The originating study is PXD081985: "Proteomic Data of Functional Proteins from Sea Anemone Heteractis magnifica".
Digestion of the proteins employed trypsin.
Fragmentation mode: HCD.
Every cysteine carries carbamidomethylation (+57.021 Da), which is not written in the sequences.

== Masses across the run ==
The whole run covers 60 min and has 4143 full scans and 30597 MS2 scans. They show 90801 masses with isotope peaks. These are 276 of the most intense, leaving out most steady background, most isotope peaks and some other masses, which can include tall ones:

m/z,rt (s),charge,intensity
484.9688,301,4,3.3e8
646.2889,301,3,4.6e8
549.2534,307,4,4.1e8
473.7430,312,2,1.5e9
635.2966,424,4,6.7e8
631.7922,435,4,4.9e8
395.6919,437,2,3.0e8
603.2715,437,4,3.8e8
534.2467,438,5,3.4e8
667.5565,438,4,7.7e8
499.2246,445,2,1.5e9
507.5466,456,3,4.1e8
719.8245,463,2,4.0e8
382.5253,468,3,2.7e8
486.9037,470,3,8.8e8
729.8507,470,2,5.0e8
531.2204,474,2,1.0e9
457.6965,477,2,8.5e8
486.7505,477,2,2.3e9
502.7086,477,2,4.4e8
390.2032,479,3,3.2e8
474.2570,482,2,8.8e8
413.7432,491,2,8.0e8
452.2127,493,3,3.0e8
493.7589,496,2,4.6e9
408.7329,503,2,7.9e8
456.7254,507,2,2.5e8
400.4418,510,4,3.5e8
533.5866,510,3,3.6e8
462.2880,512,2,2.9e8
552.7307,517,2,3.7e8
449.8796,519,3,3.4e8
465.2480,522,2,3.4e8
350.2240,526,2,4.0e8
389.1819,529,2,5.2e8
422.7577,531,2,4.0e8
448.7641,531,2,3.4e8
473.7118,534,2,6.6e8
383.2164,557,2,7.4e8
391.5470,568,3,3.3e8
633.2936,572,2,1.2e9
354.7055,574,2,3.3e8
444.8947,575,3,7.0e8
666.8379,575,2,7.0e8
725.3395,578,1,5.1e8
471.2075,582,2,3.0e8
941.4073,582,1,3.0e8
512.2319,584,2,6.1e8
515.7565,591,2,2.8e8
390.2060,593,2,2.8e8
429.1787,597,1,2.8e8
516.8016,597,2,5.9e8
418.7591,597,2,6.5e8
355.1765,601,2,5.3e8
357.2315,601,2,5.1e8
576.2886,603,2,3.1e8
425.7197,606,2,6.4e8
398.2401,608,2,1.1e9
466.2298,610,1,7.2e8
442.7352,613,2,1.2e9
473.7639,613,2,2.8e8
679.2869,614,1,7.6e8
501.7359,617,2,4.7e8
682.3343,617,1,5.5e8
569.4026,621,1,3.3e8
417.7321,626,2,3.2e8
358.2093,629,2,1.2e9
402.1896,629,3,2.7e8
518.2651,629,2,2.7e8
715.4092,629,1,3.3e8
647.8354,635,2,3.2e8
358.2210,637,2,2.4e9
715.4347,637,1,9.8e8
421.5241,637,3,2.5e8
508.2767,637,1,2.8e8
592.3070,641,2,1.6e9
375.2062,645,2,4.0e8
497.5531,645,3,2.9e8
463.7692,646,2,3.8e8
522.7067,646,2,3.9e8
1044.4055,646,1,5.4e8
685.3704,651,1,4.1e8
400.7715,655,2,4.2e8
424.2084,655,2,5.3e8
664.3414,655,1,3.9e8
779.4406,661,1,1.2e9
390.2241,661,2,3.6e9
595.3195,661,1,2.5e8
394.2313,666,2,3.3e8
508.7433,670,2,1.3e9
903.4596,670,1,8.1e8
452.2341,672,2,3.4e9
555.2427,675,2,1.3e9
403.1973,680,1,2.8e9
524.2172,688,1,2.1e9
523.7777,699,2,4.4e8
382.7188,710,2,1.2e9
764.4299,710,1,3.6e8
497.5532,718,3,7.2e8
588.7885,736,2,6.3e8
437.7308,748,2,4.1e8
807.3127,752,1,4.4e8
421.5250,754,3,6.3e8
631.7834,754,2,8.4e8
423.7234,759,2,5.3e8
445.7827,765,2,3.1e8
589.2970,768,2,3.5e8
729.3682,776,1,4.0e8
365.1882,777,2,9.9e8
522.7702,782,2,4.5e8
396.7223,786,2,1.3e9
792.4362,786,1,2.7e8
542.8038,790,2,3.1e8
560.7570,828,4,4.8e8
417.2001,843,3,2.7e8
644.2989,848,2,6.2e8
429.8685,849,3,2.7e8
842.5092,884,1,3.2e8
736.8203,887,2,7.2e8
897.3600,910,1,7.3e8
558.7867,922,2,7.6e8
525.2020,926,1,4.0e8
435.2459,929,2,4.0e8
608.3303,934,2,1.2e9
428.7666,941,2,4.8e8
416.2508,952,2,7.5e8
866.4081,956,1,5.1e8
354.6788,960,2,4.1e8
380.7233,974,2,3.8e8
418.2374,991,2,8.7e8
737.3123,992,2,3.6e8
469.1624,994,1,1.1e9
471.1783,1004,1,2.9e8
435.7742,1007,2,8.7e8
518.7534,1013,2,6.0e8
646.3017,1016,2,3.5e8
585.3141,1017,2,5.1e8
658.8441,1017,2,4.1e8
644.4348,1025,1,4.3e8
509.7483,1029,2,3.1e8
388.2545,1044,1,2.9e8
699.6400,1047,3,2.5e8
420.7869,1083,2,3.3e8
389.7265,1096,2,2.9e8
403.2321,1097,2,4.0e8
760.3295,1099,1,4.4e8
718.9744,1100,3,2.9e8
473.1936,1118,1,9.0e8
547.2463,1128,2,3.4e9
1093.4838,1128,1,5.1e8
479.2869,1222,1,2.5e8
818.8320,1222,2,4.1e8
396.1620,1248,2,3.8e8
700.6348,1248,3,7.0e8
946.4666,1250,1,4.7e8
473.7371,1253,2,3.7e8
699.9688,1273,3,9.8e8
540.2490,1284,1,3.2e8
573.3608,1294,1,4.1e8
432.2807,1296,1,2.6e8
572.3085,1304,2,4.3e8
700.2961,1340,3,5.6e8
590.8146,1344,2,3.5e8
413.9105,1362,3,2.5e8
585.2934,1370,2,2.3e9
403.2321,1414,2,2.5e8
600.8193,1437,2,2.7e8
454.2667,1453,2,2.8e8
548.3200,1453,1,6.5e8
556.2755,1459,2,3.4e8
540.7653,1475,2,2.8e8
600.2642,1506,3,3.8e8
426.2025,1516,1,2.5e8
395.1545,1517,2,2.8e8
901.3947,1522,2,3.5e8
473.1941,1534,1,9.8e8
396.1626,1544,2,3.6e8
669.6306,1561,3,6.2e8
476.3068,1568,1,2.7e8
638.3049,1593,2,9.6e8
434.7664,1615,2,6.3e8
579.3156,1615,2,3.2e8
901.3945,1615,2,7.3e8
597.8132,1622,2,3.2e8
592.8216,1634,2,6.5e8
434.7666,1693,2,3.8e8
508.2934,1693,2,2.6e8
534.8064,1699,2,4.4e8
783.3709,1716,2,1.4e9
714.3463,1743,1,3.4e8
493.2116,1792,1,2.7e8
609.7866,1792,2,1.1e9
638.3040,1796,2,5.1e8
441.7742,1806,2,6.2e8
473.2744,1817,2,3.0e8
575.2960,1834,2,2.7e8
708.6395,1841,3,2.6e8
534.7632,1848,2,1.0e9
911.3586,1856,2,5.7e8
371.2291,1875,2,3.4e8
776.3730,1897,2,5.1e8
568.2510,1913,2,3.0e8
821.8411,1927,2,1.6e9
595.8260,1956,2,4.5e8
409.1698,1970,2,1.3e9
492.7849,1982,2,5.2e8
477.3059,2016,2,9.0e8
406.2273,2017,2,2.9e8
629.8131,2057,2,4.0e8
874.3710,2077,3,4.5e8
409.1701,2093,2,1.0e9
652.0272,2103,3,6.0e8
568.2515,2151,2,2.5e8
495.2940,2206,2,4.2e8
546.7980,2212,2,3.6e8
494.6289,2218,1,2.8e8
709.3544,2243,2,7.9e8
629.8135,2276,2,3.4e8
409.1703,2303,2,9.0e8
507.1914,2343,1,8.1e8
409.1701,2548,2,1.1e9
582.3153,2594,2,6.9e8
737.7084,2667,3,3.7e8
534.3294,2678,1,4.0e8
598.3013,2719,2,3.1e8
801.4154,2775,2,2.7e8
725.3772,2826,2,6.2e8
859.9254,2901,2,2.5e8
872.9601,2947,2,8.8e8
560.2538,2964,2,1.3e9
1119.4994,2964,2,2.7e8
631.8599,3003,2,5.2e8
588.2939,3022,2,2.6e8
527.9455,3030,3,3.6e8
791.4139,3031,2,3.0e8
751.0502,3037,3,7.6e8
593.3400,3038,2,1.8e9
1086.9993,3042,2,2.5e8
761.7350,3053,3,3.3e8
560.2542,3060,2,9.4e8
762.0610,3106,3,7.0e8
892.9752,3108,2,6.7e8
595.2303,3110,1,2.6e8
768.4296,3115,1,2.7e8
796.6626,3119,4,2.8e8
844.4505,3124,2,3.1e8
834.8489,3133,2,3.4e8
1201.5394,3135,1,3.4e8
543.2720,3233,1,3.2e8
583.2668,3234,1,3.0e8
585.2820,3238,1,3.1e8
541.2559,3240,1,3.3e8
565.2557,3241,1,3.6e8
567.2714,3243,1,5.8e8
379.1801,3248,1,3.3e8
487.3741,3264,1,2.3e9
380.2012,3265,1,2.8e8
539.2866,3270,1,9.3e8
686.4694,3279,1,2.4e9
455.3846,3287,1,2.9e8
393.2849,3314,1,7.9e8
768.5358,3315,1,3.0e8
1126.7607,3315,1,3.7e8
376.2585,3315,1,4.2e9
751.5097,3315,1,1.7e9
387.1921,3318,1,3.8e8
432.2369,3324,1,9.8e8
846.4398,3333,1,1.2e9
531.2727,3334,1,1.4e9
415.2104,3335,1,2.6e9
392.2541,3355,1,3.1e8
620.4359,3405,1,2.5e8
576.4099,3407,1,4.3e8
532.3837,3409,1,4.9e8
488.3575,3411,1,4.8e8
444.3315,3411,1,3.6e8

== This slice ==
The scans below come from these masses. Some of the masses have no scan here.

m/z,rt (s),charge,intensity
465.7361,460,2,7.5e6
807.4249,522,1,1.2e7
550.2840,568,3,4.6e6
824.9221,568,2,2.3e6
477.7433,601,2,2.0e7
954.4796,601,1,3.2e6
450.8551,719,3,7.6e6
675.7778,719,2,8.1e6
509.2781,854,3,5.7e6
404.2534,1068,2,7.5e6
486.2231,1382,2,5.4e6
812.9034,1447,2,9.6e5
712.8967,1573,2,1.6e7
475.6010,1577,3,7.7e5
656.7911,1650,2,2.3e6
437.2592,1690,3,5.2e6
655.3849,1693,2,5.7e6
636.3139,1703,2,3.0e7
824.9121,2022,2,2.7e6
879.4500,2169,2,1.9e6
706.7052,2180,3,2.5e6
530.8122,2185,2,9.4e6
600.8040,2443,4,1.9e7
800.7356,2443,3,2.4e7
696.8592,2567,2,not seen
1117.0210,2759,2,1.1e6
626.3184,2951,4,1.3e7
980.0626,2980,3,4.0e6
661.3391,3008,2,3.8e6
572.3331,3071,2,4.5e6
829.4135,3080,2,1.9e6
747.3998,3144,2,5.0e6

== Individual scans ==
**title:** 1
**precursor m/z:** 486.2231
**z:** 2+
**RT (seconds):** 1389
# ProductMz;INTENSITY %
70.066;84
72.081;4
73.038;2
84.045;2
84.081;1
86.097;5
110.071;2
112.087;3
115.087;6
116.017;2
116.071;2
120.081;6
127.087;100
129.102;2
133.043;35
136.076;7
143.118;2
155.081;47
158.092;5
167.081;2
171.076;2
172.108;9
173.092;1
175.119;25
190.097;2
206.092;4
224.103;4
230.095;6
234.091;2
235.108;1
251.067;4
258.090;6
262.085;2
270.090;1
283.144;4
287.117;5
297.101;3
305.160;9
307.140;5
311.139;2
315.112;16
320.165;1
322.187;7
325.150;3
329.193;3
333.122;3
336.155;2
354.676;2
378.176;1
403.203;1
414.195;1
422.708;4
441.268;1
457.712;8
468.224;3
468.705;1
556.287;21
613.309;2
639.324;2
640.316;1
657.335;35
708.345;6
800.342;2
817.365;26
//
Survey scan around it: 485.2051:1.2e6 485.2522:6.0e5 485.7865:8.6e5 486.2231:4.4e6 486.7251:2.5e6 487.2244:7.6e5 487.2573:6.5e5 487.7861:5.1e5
Call: GPCTAYFR
Assignment confidence: 99%
Lower-ranked matches: -
Peak assignments:
127.087,a2
70.066,immonium P
155.081,b2
133.043,immonium C(cam)
657.335,y5
817.365,y6
175.119,y1
556.287,y4
315.112,b3
305.160,y2-NH3
457.712,y7++
322.187,y2
136.076,immonium Y
120.081,immonium F
230.095,internal PC-CO
258.090,internal PC
287.117,a3
158.092,y1-NH3
283.144,internal YF-CO
468.224,y3-NH3
333.122,internal CTA
112.087,immonium R-NH3
297.101,b3-H2O
639.324,y5-H2O
234.091,internal CT-CO
311.139,internal YF
336.155,internal TAY
262.085,internal CT
800.342,y6-NH3
235.108,internal AY
173.092,internal TA
320.165,y5-H2O++

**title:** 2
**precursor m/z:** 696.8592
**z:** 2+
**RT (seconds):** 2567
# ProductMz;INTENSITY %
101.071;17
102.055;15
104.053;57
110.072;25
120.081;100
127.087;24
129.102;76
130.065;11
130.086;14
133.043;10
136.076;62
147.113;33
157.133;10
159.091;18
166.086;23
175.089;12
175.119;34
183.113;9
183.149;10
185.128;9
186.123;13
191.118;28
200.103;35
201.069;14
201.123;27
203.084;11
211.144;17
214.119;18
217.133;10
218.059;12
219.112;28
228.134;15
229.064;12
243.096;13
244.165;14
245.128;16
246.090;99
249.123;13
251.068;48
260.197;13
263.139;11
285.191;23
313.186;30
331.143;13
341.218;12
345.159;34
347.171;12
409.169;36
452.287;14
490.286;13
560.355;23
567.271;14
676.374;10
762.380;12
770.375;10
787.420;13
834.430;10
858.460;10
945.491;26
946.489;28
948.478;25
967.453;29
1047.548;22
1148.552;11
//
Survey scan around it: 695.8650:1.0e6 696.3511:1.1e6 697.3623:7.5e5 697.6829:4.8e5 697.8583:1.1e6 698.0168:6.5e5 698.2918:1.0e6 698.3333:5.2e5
Call: MNVVNSAWTELK at M+1
Assignment confidence: 99%
Lower-ranked matches: -
Peak assignments:
246.090,b2
129.102,y1-H2O
104.053,immonium M
345.159,b3
147.113,y1
313.186,internal NVV
948.478,y8
1047.548,y9
159.091,immonium W
102.055,immonium E
130.086,y1-NH3
260.197,y2
490.286,y4
229.064,b2-NH3
834.430,y7

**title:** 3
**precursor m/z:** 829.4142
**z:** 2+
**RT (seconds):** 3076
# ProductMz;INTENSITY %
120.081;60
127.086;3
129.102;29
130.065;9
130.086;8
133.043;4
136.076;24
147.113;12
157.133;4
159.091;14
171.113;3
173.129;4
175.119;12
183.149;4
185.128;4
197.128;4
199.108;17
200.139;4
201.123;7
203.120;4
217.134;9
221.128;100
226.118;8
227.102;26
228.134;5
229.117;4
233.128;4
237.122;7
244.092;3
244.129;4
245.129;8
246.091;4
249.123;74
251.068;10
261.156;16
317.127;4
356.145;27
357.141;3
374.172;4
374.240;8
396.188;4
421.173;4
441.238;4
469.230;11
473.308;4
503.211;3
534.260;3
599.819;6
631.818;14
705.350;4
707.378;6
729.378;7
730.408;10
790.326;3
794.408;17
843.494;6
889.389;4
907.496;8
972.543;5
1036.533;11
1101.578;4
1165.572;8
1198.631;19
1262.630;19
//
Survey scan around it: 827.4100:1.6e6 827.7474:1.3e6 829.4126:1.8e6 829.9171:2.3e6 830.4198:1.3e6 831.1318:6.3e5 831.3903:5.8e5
Call: TFFPEEISSM[Oxidation]VLNK
Assignment confidence: 99%
Lower-ranked matches: -
Peak assignments:
221.128,a2
249.123,b2
120.081,immonium F
129.102,y1-H2O
356.145,internal PEE
227.102,internal PE
1262.630,y11
1198.631,y11-CH4SO
199.108,internal PE-CO
794.408,y7
261.156,y2
631.818,y11++
147.113,y1
1036.533,y9
469.230,internal PEEI
730.408,y7-CH4SO
217.134,internal FP-CO
907.496,y8
374.240,y3
1165.572,y10
245.129,internal FP
130.086,y1-NH3
201.123,internal IS
599.819,y11-CH4SO++
843.494,y8-CH4SO
707.378,y6
228.134,internal LN
473.308,y4
374.172,internal FPE
244.129,y2-NH3
1101.578,y10-CH4SO
200.139,internal LN-CO
705.350,y12++
421.173,internal SSM[Oxidation]V
173.129,internal IS-CO
396.188,b3
503.211,internal FPEE

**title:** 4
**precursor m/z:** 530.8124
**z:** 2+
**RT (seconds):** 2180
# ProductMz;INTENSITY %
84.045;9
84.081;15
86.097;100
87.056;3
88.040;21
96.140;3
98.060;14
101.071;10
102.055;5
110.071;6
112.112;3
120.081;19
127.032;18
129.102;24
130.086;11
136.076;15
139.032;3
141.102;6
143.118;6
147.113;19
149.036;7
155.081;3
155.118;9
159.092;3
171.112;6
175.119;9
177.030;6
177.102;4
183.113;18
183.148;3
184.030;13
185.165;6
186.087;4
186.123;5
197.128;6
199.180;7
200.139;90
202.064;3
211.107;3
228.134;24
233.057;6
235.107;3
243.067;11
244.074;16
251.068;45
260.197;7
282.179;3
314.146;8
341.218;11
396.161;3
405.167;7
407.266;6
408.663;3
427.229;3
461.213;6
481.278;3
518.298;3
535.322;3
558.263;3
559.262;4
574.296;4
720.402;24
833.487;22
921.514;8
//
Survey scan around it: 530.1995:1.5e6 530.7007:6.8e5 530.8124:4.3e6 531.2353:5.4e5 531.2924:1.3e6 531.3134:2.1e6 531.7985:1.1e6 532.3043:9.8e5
Call: NLLGQQFLK
Assignment confidence: 99%
Lower-ranked matches: -
Peak assignments:
86.097,immonium L/I
200.139,a2
720.402,y6
129.102,y1-H2O
228.134,b2
833.487,y7
147.113,y1
120.081,immonium F
84.081,immonium K-NH3
130.086,y1-NH3
341.218,b3
101.071,immonium Q
84.045,immonium Q-NH3
314.146,internal GQQ
260.197,y2
407.266,y3
143.118,internal LG-CO
461.213,internal GQQF
171.112,internal LG
186.087,internal GQ
535.322,y4
518.298,y4-NH3
211.107,b2-NH3
427.229,internal LGQQ
87.056,a1

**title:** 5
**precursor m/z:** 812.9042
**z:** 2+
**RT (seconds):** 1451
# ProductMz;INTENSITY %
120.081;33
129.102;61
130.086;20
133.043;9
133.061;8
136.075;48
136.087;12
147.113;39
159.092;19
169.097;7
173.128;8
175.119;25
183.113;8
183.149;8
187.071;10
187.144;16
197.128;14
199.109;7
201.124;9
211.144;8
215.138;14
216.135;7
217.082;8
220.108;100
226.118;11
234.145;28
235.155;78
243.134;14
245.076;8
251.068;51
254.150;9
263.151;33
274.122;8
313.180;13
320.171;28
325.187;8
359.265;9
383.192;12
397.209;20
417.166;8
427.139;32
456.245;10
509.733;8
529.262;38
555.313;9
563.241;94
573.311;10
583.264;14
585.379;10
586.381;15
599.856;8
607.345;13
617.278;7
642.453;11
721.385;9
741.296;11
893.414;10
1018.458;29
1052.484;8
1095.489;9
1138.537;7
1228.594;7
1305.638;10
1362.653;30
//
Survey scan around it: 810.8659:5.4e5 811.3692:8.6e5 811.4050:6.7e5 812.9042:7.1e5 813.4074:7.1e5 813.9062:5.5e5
Call: [Delta:H(2)C(2)]-VHGPGVDTDNPLYSK
Assignment confidence: 85%
Lower-ranked matches: none of these - 15%
Peak assignments:
235.155,a2
129.102,y1-H2O
136.075,immonium Y
147.113,y1
263.151,b2
1362.653,y13
1018.458,b10
320.171,b3
234.145,y2
130.086,y1-NH3
397.209,y3
607.345,y5
573.311,b6
1305.638,y12
721.385,y6
254.150,internal PGV
325.187,internal NPL
509.733,b10++
1052.484,y9
216.135,y2-H2O
1228.594,b12

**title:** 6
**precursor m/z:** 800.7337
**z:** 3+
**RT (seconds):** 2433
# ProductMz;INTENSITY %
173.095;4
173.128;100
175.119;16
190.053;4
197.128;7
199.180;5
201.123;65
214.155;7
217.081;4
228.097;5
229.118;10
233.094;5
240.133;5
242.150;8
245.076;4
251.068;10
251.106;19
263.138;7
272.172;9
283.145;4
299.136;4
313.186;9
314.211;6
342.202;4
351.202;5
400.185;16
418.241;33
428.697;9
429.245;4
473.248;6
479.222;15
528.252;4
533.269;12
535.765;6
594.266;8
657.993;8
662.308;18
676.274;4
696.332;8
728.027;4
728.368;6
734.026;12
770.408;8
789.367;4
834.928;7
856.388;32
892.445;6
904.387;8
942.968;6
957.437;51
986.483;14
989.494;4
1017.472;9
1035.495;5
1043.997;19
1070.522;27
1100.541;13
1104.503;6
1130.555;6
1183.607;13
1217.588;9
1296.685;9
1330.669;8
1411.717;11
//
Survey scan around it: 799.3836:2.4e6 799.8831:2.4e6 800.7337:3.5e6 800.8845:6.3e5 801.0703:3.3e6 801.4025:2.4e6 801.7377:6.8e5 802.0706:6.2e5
Call: PLLDSTDEKSMLITGHEDGSVR
Assignment confidence: 90%
Lower-ranked matches: -
Peak assignments:
957.437,y9
418.241,y4
856.388,y8
1070.522,y10
662.308,y6
175.119,y1
400.185,y7++
479.222,y9++
1183.607,y11
533.269,y5
428.697,y8++
1330.669,b12
535.765,y10++
342.202,internal LLD

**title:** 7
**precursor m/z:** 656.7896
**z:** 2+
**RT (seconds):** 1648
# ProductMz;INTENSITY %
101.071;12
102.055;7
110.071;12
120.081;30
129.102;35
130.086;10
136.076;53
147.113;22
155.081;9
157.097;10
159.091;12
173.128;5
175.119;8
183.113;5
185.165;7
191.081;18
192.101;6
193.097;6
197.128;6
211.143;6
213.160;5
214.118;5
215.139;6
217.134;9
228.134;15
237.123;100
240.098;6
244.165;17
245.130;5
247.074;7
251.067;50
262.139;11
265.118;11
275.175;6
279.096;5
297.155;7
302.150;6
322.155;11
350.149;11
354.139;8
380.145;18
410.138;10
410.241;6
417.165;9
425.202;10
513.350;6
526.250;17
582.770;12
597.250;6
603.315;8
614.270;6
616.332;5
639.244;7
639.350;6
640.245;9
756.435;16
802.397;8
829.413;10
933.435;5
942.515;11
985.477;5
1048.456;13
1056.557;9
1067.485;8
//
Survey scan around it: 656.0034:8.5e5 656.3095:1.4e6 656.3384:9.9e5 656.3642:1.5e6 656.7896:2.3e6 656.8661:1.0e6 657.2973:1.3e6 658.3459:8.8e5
Call: TYDMYITYDK
Assignment confidence: 99%
Lower-ranked matches: -
Peak assignments:
237.123,a2
136.076,immonium Y
129.102,y1-H2O
147.113,y1
380.145,b3
526.250,y4
1048.456,y8
265.118,b2
262.139,y2
410.138,internal YDM
425.202,y3
130.086,y1-NH3
802.397,y6
933.435,y7

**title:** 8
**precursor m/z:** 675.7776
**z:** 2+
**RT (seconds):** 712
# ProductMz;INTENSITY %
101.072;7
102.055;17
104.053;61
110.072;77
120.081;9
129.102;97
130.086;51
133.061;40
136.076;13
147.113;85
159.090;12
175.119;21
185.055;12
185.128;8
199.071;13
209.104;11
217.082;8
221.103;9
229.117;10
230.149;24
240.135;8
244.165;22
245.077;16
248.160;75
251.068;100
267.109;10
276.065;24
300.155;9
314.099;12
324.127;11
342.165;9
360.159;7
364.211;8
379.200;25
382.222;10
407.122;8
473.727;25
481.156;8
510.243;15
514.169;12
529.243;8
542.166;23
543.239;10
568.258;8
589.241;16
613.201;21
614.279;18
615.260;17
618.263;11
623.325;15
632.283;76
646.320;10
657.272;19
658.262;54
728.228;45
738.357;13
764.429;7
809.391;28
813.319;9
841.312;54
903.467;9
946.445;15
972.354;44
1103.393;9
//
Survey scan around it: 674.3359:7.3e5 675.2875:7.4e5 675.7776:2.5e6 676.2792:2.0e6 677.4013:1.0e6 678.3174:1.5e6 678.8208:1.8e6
Call: DCEHADIMMTK
Assignment confidence: 99%
Lower-ranked matches: -
Peak assignments:
129.102,y1-H2O
147.113,y1
110.072,immonium H
248.160,y2
104.053,immonium M
841.312,b7
130.086,y1-NH3
728.228,b6
972.354,b8
809.391,y7
379.200,y3
473.727,y8++
230.149,y2-H2O
276.065,b2
542.166,b4
613.201,b5
102.055,immonium E
510.243,y4
946.445,y8
623.325,y5
738.357,y6
514.169,a4
618.263,y10++
209.104,internal HA
324.127,internal HAD
267.109,internal EH
229.117,internal DI
813.319,a7
300.155,internal ADI
1103.393,b9
529.243,y9-H2O++
360.159,internal DIM

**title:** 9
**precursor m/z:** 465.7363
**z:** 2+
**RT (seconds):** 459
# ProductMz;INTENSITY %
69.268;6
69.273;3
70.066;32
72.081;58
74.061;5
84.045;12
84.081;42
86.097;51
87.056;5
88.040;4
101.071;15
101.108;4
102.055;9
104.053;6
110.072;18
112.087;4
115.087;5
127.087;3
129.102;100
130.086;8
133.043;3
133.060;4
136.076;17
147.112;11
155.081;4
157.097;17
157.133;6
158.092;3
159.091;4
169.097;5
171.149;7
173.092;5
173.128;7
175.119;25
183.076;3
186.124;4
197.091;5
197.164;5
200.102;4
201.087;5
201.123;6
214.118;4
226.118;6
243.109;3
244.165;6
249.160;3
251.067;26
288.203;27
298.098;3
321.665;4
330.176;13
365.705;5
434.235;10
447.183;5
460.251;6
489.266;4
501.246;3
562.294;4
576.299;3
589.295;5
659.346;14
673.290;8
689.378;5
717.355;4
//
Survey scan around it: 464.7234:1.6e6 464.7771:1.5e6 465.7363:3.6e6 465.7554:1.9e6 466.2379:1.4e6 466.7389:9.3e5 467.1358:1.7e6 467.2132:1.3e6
Call: GVDPQTASR
Assignment confidence: 95%
Lower-ranked matches: -
Peak assignments:
129.102,a2
72.081,immonium V
70.066,immonium P
175.119,y1
157.097,b2
101.071,immonium Q
659.346,y6
330.176,y6++
84.045,immonium Q-NH3
434.235,y4
74.061,immonium T
88.040,immonium D
562.294,y5
112.087,immonium R-NH3
321.665,y6-NH3++
158.092,y1-NH3

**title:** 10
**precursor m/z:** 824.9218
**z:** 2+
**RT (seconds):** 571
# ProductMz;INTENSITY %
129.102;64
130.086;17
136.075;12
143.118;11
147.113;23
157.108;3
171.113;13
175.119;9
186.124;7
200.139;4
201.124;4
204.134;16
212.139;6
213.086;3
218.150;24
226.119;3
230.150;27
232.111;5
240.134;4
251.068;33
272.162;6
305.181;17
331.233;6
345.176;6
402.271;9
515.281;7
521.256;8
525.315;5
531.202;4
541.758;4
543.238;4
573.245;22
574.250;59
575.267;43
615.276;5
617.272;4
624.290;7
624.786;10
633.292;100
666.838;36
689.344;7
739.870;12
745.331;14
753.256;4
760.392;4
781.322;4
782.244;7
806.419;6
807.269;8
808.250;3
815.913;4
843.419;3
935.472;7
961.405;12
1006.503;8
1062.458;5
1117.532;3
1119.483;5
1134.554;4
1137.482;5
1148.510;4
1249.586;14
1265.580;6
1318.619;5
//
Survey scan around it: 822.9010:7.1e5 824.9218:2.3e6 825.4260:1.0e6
Call: AVTKDQAESSTEAIAK
Assignment confidence: 99%
Lower-ranked matches: -
Peak assignments:
129.102,y1-H2O
218.150,y2
147.113,y1
130.086,y1-NH3
1249.586,y12
171.113,b2
739.870,y14++
143.118,a2
402.271,y4
1006.503,y10
689.344,y13++
515.281,b5
624.290,b12++
935.472,y9
331.233,y3
806.419,y8
345.176,internal TKD
272.162,b3
1318.619,b13
815.913,parent-H2O++
1134.554,y11
201.124,y2-NH3
200.139,y2-H2O
1117.532,y11-NH3
843.419,b8

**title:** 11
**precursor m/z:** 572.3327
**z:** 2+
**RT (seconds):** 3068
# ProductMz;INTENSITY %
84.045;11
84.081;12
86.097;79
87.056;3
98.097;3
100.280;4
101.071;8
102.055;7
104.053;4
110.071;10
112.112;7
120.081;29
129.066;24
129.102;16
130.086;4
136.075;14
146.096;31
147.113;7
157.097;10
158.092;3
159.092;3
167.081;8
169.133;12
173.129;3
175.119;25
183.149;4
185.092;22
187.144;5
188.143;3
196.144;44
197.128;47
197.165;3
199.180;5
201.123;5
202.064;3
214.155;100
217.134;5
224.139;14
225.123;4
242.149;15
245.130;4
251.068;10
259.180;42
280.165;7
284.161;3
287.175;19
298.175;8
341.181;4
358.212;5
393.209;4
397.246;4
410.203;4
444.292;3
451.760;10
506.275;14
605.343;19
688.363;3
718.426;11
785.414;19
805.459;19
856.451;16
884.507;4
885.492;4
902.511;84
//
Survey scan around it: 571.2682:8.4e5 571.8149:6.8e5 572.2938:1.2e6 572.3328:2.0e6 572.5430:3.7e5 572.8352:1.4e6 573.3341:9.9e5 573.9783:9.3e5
Call: QIPSIVSMLR
Assignment confidence: 99%
Lower-ranked matches: -
Peak assignments:
214.155,a2
902.511,y8
86.097,immonium L/I
175.119,y1
185.092,internal PS
805.459,y7
605.343,y5
856.451,b8
242.149,b2
224.139,b2-H2O
506.275,y4
84.045,immonium Q-NH3
718.426,y6
451.760,y8++
157.097,internal PS-CO
167.081,internal PS-H2O
101.071,a1
298.175,internal IPS
280.165,internal IPS-H2O
201.123,internal SI
104.053,immonium M
225.123,b2-NH3
245.130,internal ML
884.507,y8-H2O
885.492,y8-NH3
397.246,internal PSIV
158.092,y1-NH3
173.129,internal SI-CO

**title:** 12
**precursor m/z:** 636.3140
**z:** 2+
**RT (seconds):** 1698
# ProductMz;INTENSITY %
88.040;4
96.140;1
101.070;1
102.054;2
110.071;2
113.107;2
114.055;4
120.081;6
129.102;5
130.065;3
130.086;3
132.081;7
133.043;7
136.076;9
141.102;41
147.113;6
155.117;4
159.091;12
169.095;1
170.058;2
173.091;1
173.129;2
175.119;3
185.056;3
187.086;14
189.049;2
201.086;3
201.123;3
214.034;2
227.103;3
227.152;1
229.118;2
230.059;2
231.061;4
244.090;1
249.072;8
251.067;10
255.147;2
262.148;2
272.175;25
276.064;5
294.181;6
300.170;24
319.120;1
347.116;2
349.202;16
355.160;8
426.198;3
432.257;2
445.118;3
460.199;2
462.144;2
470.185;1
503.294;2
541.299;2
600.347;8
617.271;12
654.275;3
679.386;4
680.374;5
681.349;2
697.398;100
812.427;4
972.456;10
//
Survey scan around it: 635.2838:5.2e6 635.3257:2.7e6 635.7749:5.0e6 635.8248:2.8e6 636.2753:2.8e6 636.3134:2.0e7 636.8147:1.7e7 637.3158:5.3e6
Call: LWCDPPAGLSR
Assignment confidence: 99%
Lower-ranked matches: -
Peak assignments:
697.398,y7
141.102,internal PA-CO
272.175,a2
300.170,b2
349.202,y7++
159.091,immonium W
972.456,y9
600.347,y6
133.043,immonium C(cam)
276.064,internal CD
680.374,y7-NH3
812.427,y8
679.386,y7-H2O
88.040,immonium D
654.275,b5-H2O
175.119,y1
201.123,internal LS
432.257,y4
460.199,b3
173.129,internal LS-CO
462.144,internal WCD
347.116,internal WC
503.294,y5
262.148,y2
169.095,internal PA
319.120,internal WC-CO

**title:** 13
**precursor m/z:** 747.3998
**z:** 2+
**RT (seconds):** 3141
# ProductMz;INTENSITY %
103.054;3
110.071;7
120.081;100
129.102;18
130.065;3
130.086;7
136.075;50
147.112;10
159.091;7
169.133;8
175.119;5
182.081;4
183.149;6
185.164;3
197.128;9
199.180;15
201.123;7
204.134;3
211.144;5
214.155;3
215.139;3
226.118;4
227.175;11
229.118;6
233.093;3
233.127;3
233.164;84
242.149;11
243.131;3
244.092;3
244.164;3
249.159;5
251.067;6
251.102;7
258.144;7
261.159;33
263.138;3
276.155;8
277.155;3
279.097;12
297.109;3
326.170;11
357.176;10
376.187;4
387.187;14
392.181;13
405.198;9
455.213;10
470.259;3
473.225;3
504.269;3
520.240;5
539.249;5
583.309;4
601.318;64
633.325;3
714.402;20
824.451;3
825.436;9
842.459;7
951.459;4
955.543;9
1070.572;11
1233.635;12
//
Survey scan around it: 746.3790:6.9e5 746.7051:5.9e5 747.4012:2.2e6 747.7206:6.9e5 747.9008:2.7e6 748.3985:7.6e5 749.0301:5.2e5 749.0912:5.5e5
Call: FLYDLQLPVEEK
Assignment confidence: 99%
Lower-ranked matches: -
Peak assignments:
120.081,immonium F
233.164,a2
601.318,y5
136.075,immonium Y
261.159,b2
714.402,y6
129.102,y1-H2O
387.187,y3-H2O
392.181,internal LYD
1233.635,y10
279.097,internal YD
326.170,internal PVE
242.149,internal LQ
1070.572,y9
147.112,y1
455.213,internal PVEE
357.176,internal DLQ
825.436,y7-NH3
197.128,internal PV
955.543,y8
405.198,y3
276.155,y2
169.133,internal PV-CO
201.123,internal DL-CO
251.102,internal YD-CO
130.086,y1-NH3
258.144,y2-H2O
842.459,y7
229.118,internal DL
183.149,internal LP-CO
249.159,internal LY-CO
520.240,internal YDLQ
539.249,b4
211.144,internal LP
583.309,y5-H2O
277.155,internal LY
470.259,internal DLQL
824.451,y7-H2O
504.269,y4
214.155,internal LQ-CO

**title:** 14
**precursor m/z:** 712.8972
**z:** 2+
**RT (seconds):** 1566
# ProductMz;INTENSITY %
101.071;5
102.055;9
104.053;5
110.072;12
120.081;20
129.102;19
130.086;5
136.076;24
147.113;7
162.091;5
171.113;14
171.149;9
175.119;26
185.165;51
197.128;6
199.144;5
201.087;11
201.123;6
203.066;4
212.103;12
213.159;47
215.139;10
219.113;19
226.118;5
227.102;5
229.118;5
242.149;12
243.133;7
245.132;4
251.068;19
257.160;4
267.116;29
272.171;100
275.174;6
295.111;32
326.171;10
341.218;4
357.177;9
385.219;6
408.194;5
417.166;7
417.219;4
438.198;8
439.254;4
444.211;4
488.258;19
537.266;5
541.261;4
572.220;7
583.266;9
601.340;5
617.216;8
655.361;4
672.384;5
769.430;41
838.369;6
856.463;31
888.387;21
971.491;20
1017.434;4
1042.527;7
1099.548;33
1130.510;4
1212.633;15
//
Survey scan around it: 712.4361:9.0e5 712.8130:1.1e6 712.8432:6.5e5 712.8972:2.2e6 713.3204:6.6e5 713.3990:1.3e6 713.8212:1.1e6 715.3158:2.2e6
Call: LVLGADSPAIAQNR
Assignment confidence: 99%
Lower-ranked matches: -
Peak assignments:
185.165,a2
213.159,b2
769.430,y7
1099.548,y11
856.463,y8
175.119,y1
971.491,y9
488.258,y4
1212.633,y12
242.149,internal LGA
357.177,internal LGAD
1042.527,y10
385.219,y7++
101.071,immonium Q
601.340,y5
672.384,y6
341.218,internal VLGA
417.219,y3

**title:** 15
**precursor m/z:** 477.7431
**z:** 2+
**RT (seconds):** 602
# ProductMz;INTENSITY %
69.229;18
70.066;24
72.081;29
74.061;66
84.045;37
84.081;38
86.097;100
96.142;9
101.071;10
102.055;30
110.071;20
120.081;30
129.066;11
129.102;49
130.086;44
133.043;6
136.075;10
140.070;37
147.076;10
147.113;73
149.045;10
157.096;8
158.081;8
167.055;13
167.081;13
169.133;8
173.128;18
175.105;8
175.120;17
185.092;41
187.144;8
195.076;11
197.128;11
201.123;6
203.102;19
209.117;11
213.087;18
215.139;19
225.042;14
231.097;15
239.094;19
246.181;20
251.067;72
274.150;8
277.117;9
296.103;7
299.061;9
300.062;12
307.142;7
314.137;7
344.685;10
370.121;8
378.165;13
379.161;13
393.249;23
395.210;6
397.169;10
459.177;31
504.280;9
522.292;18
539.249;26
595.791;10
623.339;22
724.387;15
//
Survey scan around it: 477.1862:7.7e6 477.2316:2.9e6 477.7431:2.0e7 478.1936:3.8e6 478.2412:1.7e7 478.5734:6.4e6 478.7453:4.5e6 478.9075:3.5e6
Call: ETTTEFVK
Assignment confidence: 99%
Lower-ranked matches: -
Peak assignments:
147.113,y1
74.061,immonium T
129.102,y1-H2O
130.086,y1-NH3
84.081,immonium K-NH3
84.045,immonium E-H2O
102.055,a1
120.081,immonium F
72.081,immonium V
393.249,y3
623.339,y5
246.181,y2
203.102,a2
522.292,y4
213.087,b2-H2O
724.387,y6
231.097,b2
378.165,internal TEF
504.280,y4-H2O
314.137,b3-H2O

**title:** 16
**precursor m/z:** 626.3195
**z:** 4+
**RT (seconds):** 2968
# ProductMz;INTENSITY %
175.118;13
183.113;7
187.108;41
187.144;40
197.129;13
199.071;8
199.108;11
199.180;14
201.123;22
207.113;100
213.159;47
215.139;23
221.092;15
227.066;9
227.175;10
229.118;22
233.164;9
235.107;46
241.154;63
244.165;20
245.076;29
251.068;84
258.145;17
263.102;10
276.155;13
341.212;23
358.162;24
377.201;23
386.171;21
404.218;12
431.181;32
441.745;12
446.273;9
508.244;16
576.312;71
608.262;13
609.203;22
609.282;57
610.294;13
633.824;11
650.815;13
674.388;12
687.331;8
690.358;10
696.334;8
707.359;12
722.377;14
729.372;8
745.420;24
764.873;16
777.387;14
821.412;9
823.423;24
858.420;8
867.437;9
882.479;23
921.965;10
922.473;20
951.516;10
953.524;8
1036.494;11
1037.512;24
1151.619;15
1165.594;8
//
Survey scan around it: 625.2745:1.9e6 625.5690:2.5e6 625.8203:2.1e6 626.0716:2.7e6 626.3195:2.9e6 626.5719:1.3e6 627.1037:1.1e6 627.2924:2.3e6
Call: unassigned

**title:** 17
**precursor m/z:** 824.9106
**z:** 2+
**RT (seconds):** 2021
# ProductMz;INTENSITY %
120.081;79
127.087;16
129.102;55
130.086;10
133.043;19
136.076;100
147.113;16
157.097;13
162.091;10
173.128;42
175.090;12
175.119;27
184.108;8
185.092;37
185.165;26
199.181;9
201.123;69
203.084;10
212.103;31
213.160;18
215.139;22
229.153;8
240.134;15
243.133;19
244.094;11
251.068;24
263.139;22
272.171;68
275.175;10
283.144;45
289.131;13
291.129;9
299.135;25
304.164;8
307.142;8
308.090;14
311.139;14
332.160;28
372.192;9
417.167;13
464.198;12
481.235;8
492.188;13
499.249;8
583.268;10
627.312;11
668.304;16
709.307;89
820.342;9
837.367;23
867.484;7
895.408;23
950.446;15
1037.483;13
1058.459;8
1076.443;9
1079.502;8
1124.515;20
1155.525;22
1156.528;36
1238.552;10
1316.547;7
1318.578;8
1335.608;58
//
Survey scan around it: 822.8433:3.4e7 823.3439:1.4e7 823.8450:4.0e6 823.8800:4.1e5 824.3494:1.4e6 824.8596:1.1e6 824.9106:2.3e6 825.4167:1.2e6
Call: SLIPNSSLQPYCNR
Assignment confidence: 99%
Lower-ranked matches: -
Peak assignments:
136.076,immonium Y
709.307,y5
201.123,b2
1335.608,y11
173.128,a2
175.119,y1
299.135,internal PNS
837.367,y6
1124.515,y9
133.043,immonium C(cam)
668.304,y11++
950.446,y7
1037.483,y8
627.312,internal PNSSLQ
1238.552,y10
820.342,y6-NH3
1318.578,y11-NH3
499.249,internal PNSSL

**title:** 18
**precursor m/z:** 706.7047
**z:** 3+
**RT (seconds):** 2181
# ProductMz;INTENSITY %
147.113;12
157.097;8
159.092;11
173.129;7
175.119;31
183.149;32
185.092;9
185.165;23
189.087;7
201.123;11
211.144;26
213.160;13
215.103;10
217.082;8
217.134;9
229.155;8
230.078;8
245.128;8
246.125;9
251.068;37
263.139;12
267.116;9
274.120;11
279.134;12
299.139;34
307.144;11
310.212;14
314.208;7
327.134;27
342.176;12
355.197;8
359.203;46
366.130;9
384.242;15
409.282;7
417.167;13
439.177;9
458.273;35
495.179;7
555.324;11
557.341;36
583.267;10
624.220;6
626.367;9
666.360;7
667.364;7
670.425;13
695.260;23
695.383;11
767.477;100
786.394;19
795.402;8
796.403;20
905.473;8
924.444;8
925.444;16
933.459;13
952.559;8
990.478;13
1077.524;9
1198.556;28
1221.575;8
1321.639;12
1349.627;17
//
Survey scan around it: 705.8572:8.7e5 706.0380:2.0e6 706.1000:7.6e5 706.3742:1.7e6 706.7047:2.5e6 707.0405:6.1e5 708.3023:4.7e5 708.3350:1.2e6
Call: IRGVEACFGSSGQPLVVPSR at M+2
Assignment confidence: 99%
Lower-ranked matches: -
Peak assignments:
767.477,y7
359.203,y3
557.341,y5
458.273,y4
183.149,internal PL-CO
175.119,y1
211.144,internal PL
185.165,internal LV-CO
786.394,b7
1349.627,b13
384.242,y7++
310.212,internal PLV
213.160,internal LV
933.459,b8
990.478,b9
670.425,y6
1321.639,a13
342.176,y3-NH3
555.324,b5
185.092,internal PS
1077.524,b10
626.367,b6
245.128,y2-NH3
952.559,y9
157.097,internal GV
1221.575,b12
409.282,internal PLVV

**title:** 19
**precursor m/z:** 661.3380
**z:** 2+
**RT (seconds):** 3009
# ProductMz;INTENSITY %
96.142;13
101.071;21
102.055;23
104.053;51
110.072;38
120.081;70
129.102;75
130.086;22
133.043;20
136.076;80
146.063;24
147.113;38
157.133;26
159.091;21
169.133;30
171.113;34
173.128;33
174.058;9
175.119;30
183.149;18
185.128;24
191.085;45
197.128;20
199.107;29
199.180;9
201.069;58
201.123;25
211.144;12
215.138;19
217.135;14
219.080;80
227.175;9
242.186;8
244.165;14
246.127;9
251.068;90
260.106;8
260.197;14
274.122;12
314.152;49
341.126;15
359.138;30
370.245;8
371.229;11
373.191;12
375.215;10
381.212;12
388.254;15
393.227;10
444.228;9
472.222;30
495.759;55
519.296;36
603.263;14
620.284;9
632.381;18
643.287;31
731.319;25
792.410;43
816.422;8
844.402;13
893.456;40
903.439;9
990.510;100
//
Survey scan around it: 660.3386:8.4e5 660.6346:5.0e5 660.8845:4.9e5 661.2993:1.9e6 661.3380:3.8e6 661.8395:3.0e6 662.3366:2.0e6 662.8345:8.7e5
Call: MSIPTCIMQLK
Assignment confidence: 99%
Lower-ranked matches: -
Peak assignments:
990.510,y8
219.080,b2
129.102,y1-H2O
201.069,b2-H2O
495.759,y8++
104.053,immonium M
314.152,b3-H2O
191.085,a2
792.410,y6
893.456,y7
147.113,y1
519.296,y4
359.138,internal PTC
472.222,internal IPTC
731.319,internal PTCIMQ
130.086,y1-NH3
101.071,immonium Q
133.043,immonium C(cam)
632.381,y5
388.254,y3
341.126,internal PTC-H2O
603.263,internal PTCIM
260.197,y2
373.191,internal IMQ
371.229,y3-NH3
242.186,y2-H2O
370.245,y3-H2O

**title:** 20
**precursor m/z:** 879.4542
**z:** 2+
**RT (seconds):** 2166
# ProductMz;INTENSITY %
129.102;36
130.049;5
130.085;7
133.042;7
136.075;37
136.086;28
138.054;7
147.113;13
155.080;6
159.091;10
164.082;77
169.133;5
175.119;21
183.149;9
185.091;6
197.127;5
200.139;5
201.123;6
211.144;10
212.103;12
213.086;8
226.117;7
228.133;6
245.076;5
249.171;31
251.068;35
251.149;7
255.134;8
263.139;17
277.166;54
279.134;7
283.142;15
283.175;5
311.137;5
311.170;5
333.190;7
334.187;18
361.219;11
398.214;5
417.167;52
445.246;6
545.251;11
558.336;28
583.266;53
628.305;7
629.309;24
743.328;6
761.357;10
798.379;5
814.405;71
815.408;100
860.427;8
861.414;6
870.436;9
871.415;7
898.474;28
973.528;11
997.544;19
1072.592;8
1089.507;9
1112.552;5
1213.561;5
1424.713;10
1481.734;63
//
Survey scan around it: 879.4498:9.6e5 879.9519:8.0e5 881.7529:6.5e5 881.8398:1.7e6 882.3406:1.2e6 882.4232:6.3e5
Call: [Delta:H(2)C(2)]-HIGPNTDVPAGDIGVGGR
Assignment confidence: 80%
Lower-ranked matches: none of these - 20%
Peak assignments:
164.082,b1
1481.734,y16
277.166,b2
249.171,a2
558.336,y6
136.086,a1
898.474,y10
629.309,b6-NH3
175.119,y1
997.544,y11
334.187,b3
761.357,b7
1424.713,y15
860.427,b8
226.117,internal PAG

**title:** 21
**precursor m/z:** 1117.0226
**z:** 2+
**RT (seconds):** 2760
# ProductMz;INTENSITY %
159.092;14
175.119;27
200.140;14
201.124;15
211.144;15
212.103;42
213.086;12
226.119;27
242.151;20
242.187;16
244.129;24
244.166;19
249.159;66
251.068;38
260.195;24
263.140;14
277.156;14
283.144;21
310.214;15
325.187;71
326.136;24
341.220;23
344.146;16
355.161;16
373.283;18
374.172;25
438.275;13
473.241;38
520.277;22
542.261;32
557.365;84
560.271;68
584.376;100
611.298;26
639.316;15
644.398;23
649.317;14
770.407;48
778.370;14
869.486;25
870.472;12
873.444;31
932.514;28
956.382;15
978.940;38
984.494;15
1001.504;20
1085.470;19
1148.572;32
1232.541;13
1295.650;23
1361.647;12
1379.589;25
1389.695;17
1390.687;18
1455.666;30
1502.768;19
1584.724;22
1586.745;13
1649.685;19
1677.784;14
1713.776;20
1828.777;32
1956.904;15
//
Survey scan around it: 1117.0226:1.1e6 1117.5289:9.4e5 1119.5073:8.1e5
Call: YIKDEECFFQCEPNLIK
Assignment confidence: 99%
Lower-ranked matches: -
Peak assignments:
584.376,y5
325.187,internal PNL
249.159,a2
978.940,y15++
1828.777,y14
1148.572,y9
873.444,y7
1455.666,y11
260.195,y2
1295.650,y10
341.220,internal NLI
520.277,b4
1584.724,y12
1001.504,y8
1713.776,y13
1085.470,b8
1649.685,b12
373.283,y3
242.187,y2-H2O
984.494,y8-NH3
639.316,y10-H2O++
1956.904,y15
277.156,b2
778.370,b6
649.317,b5
438.275,internal PNLI
1232.541,b9

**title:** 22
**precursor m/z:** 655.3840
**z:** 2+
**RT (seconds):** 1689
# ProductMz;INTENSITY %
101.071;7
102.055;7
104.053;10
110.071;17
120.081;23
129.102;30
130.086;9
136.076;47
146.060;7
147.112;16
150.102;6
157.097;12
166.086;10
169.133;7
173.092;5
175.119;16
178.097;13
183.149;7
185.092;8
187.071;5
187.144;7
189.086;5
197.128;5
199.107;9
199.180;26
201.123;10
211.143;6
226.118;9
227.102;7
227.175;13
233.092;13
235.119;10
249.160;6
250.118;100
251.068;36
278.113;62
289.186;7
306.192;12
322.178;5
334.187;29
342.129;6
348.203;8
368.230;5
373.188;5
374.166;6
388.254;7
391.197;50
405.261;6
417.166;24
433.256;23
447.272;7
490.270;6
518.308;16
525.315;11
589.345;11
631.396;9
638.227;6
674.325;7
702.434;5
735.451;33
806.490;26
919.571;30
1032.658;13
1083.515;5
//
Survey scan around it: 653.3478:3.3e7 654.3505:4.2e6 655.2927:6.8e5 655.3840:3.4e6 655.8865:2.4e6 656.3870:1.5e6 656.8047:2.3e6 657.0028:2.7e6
Call: NYIIAPLHVAAK
Assignment confidence: 99%
Lower-ranked matches: -
Peak assignments:
250.118,a2
278.113,b2
391.197,b3
136.076,immonium Y
735.451,y7
919.571,y9
129.102,y1-H2O
199.180,internal II-CO
806.490,y8
110.071,immonium H
147.112,y1
518.308,internal PLHVA
1032.658,y10
227.175,internal II
589.345,internal PLHVAA
525.315,y5
201.123,y2-NH3
130.086,y1-NH3
348.203,internal PLH
388.254,y4
447.272,internal PLHV
183.149,internal PL-CO
289.186,y3
374.166,b3-NH3
211.143,internal PL
368.230,y7++
373.188,b3-H2O

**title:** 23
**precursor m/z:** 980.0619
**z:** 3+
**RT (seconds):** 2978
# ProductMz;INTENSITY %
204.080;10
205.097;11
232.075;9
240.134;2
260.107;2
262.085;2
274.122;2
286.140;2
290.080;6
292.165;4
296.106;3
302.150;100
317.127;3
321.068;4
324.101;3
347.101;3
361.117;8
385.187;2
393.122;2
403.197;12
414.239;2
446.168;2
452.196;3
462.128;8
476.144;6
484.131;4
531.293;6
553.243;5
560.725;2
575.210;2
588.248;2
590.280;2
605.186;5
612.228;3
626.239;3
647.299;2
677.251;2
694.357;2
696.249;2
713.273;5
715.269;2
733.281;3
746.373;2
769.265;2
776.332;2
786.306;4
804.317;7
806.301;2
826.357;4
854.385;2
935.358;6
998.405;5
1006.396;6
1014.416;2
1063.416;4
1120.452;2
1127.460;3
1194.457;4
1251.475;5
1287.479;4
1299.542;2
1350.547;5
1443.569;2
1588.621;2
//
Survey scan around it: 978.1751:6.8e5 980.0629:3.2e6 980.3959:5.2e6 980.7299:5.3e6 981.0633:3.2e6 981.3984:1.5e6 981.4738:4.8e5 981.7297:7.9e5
Call: CAED[Dehydrated]M[Oxidation]KAMAGMGVCEGDLCCYKTPW
Assignment confidence: 60%
Lower-ranked matches: CAED[Dehydrated]MKAM[Oxidation]AGMGVCEGDLCCYKTPW - 5%; none of these - 35%
Peak assignments, assuming the first:
302.150,y2
403.197,y3
205.097,y1
204.080,a2
232.075,b2
361.117,b3
462.128,internal CEGD
804.317,b7
290.080,internal CE
531.293,y4
935.358,b8
1006.396,b9
1251.475,b12
553.243,internal CYKT
1350.547,b13
321.068,internal CC
292.165,internal YK
1194.457,b11
484.131,internal CCY
1063.416,b10
786.306,b7-H2O
612.228,internal CCYK
452.196,internal CYK
324.101,internal CY
347.101,internal CEG
296.106,internal CY-CO
626.239,b12++
317.127,internal GVC
1014.416,y7
854.385,y6
262.085,internal CE-CO
1588.621,y12
1299.542,y10
260.107,internal VC
694.357,y5
274.122,internal LC
286.140,internal GDL
446.168,internal GVCE
385.187,y3-H2O

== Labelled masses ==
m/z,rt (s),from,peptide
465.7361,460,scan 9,GVDPQTASR
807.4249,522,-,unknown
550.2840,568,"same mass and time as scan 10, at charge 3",AVTKDQAESSTEAIAK
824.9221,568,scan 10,AVTKDQAESSTEAIAK
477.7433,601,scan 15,ETTTEFVK
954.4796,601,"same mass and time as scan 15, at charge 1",ETTTEFVK
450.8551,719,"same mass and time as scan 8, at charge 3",DCEHADIMMTK
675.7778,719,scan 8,DCEHADIMMTK
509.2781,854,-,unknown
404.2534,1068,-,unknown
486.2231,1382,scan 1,GPCTAYFR
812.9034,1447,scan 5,[Delta:H(2)C(2)]-VHGPGVDTDNPLYSK
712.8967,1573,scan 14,LVLGADSPAIAQNR
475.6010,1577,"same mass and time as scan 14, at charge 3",LVLGADSPAIAQNR
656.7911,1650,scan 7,TYDMYITYDK
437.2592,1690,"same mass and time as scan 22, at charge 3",NYIIAPLHVAAK
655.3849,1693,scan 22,NYIIAPLHVAAK
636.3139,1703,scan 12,LWCDPPAGLSR
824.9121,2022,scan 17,SLIPNSSLQPYCNR
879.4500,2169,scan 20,[Delta:H(2)C(2)]-HIGPNTDVPAGDIGVGGR (uncertain)
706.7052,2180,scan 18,IRGVEACFGSSGQPLVVPSR at M+2
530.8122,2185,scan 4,NLLGQQFLK
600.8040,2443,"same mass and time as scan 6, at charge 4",PLLDSTDEKSMLITGHEDGSVR
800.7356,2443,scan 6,PLLDSTDEKSMLITGHEDGSVR
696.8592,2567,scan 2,MNVVNSAWTELK at M+1
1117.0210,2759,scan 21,YIKDEECFFQCEPNLIK
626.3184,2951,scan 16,unknown
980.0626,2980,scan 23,CAED[Dehydrated]M[Oxidation]KAMAGMGVCEGDLCCYKTPW (uncertain)
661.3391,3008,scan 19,MSIPTCIMQLK
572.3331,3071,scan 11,QIPSIVSMLR
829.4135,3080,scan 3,TFFPEEISSM[Oxidation]VLNK
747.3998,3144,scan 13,FLYDLQLPVEEK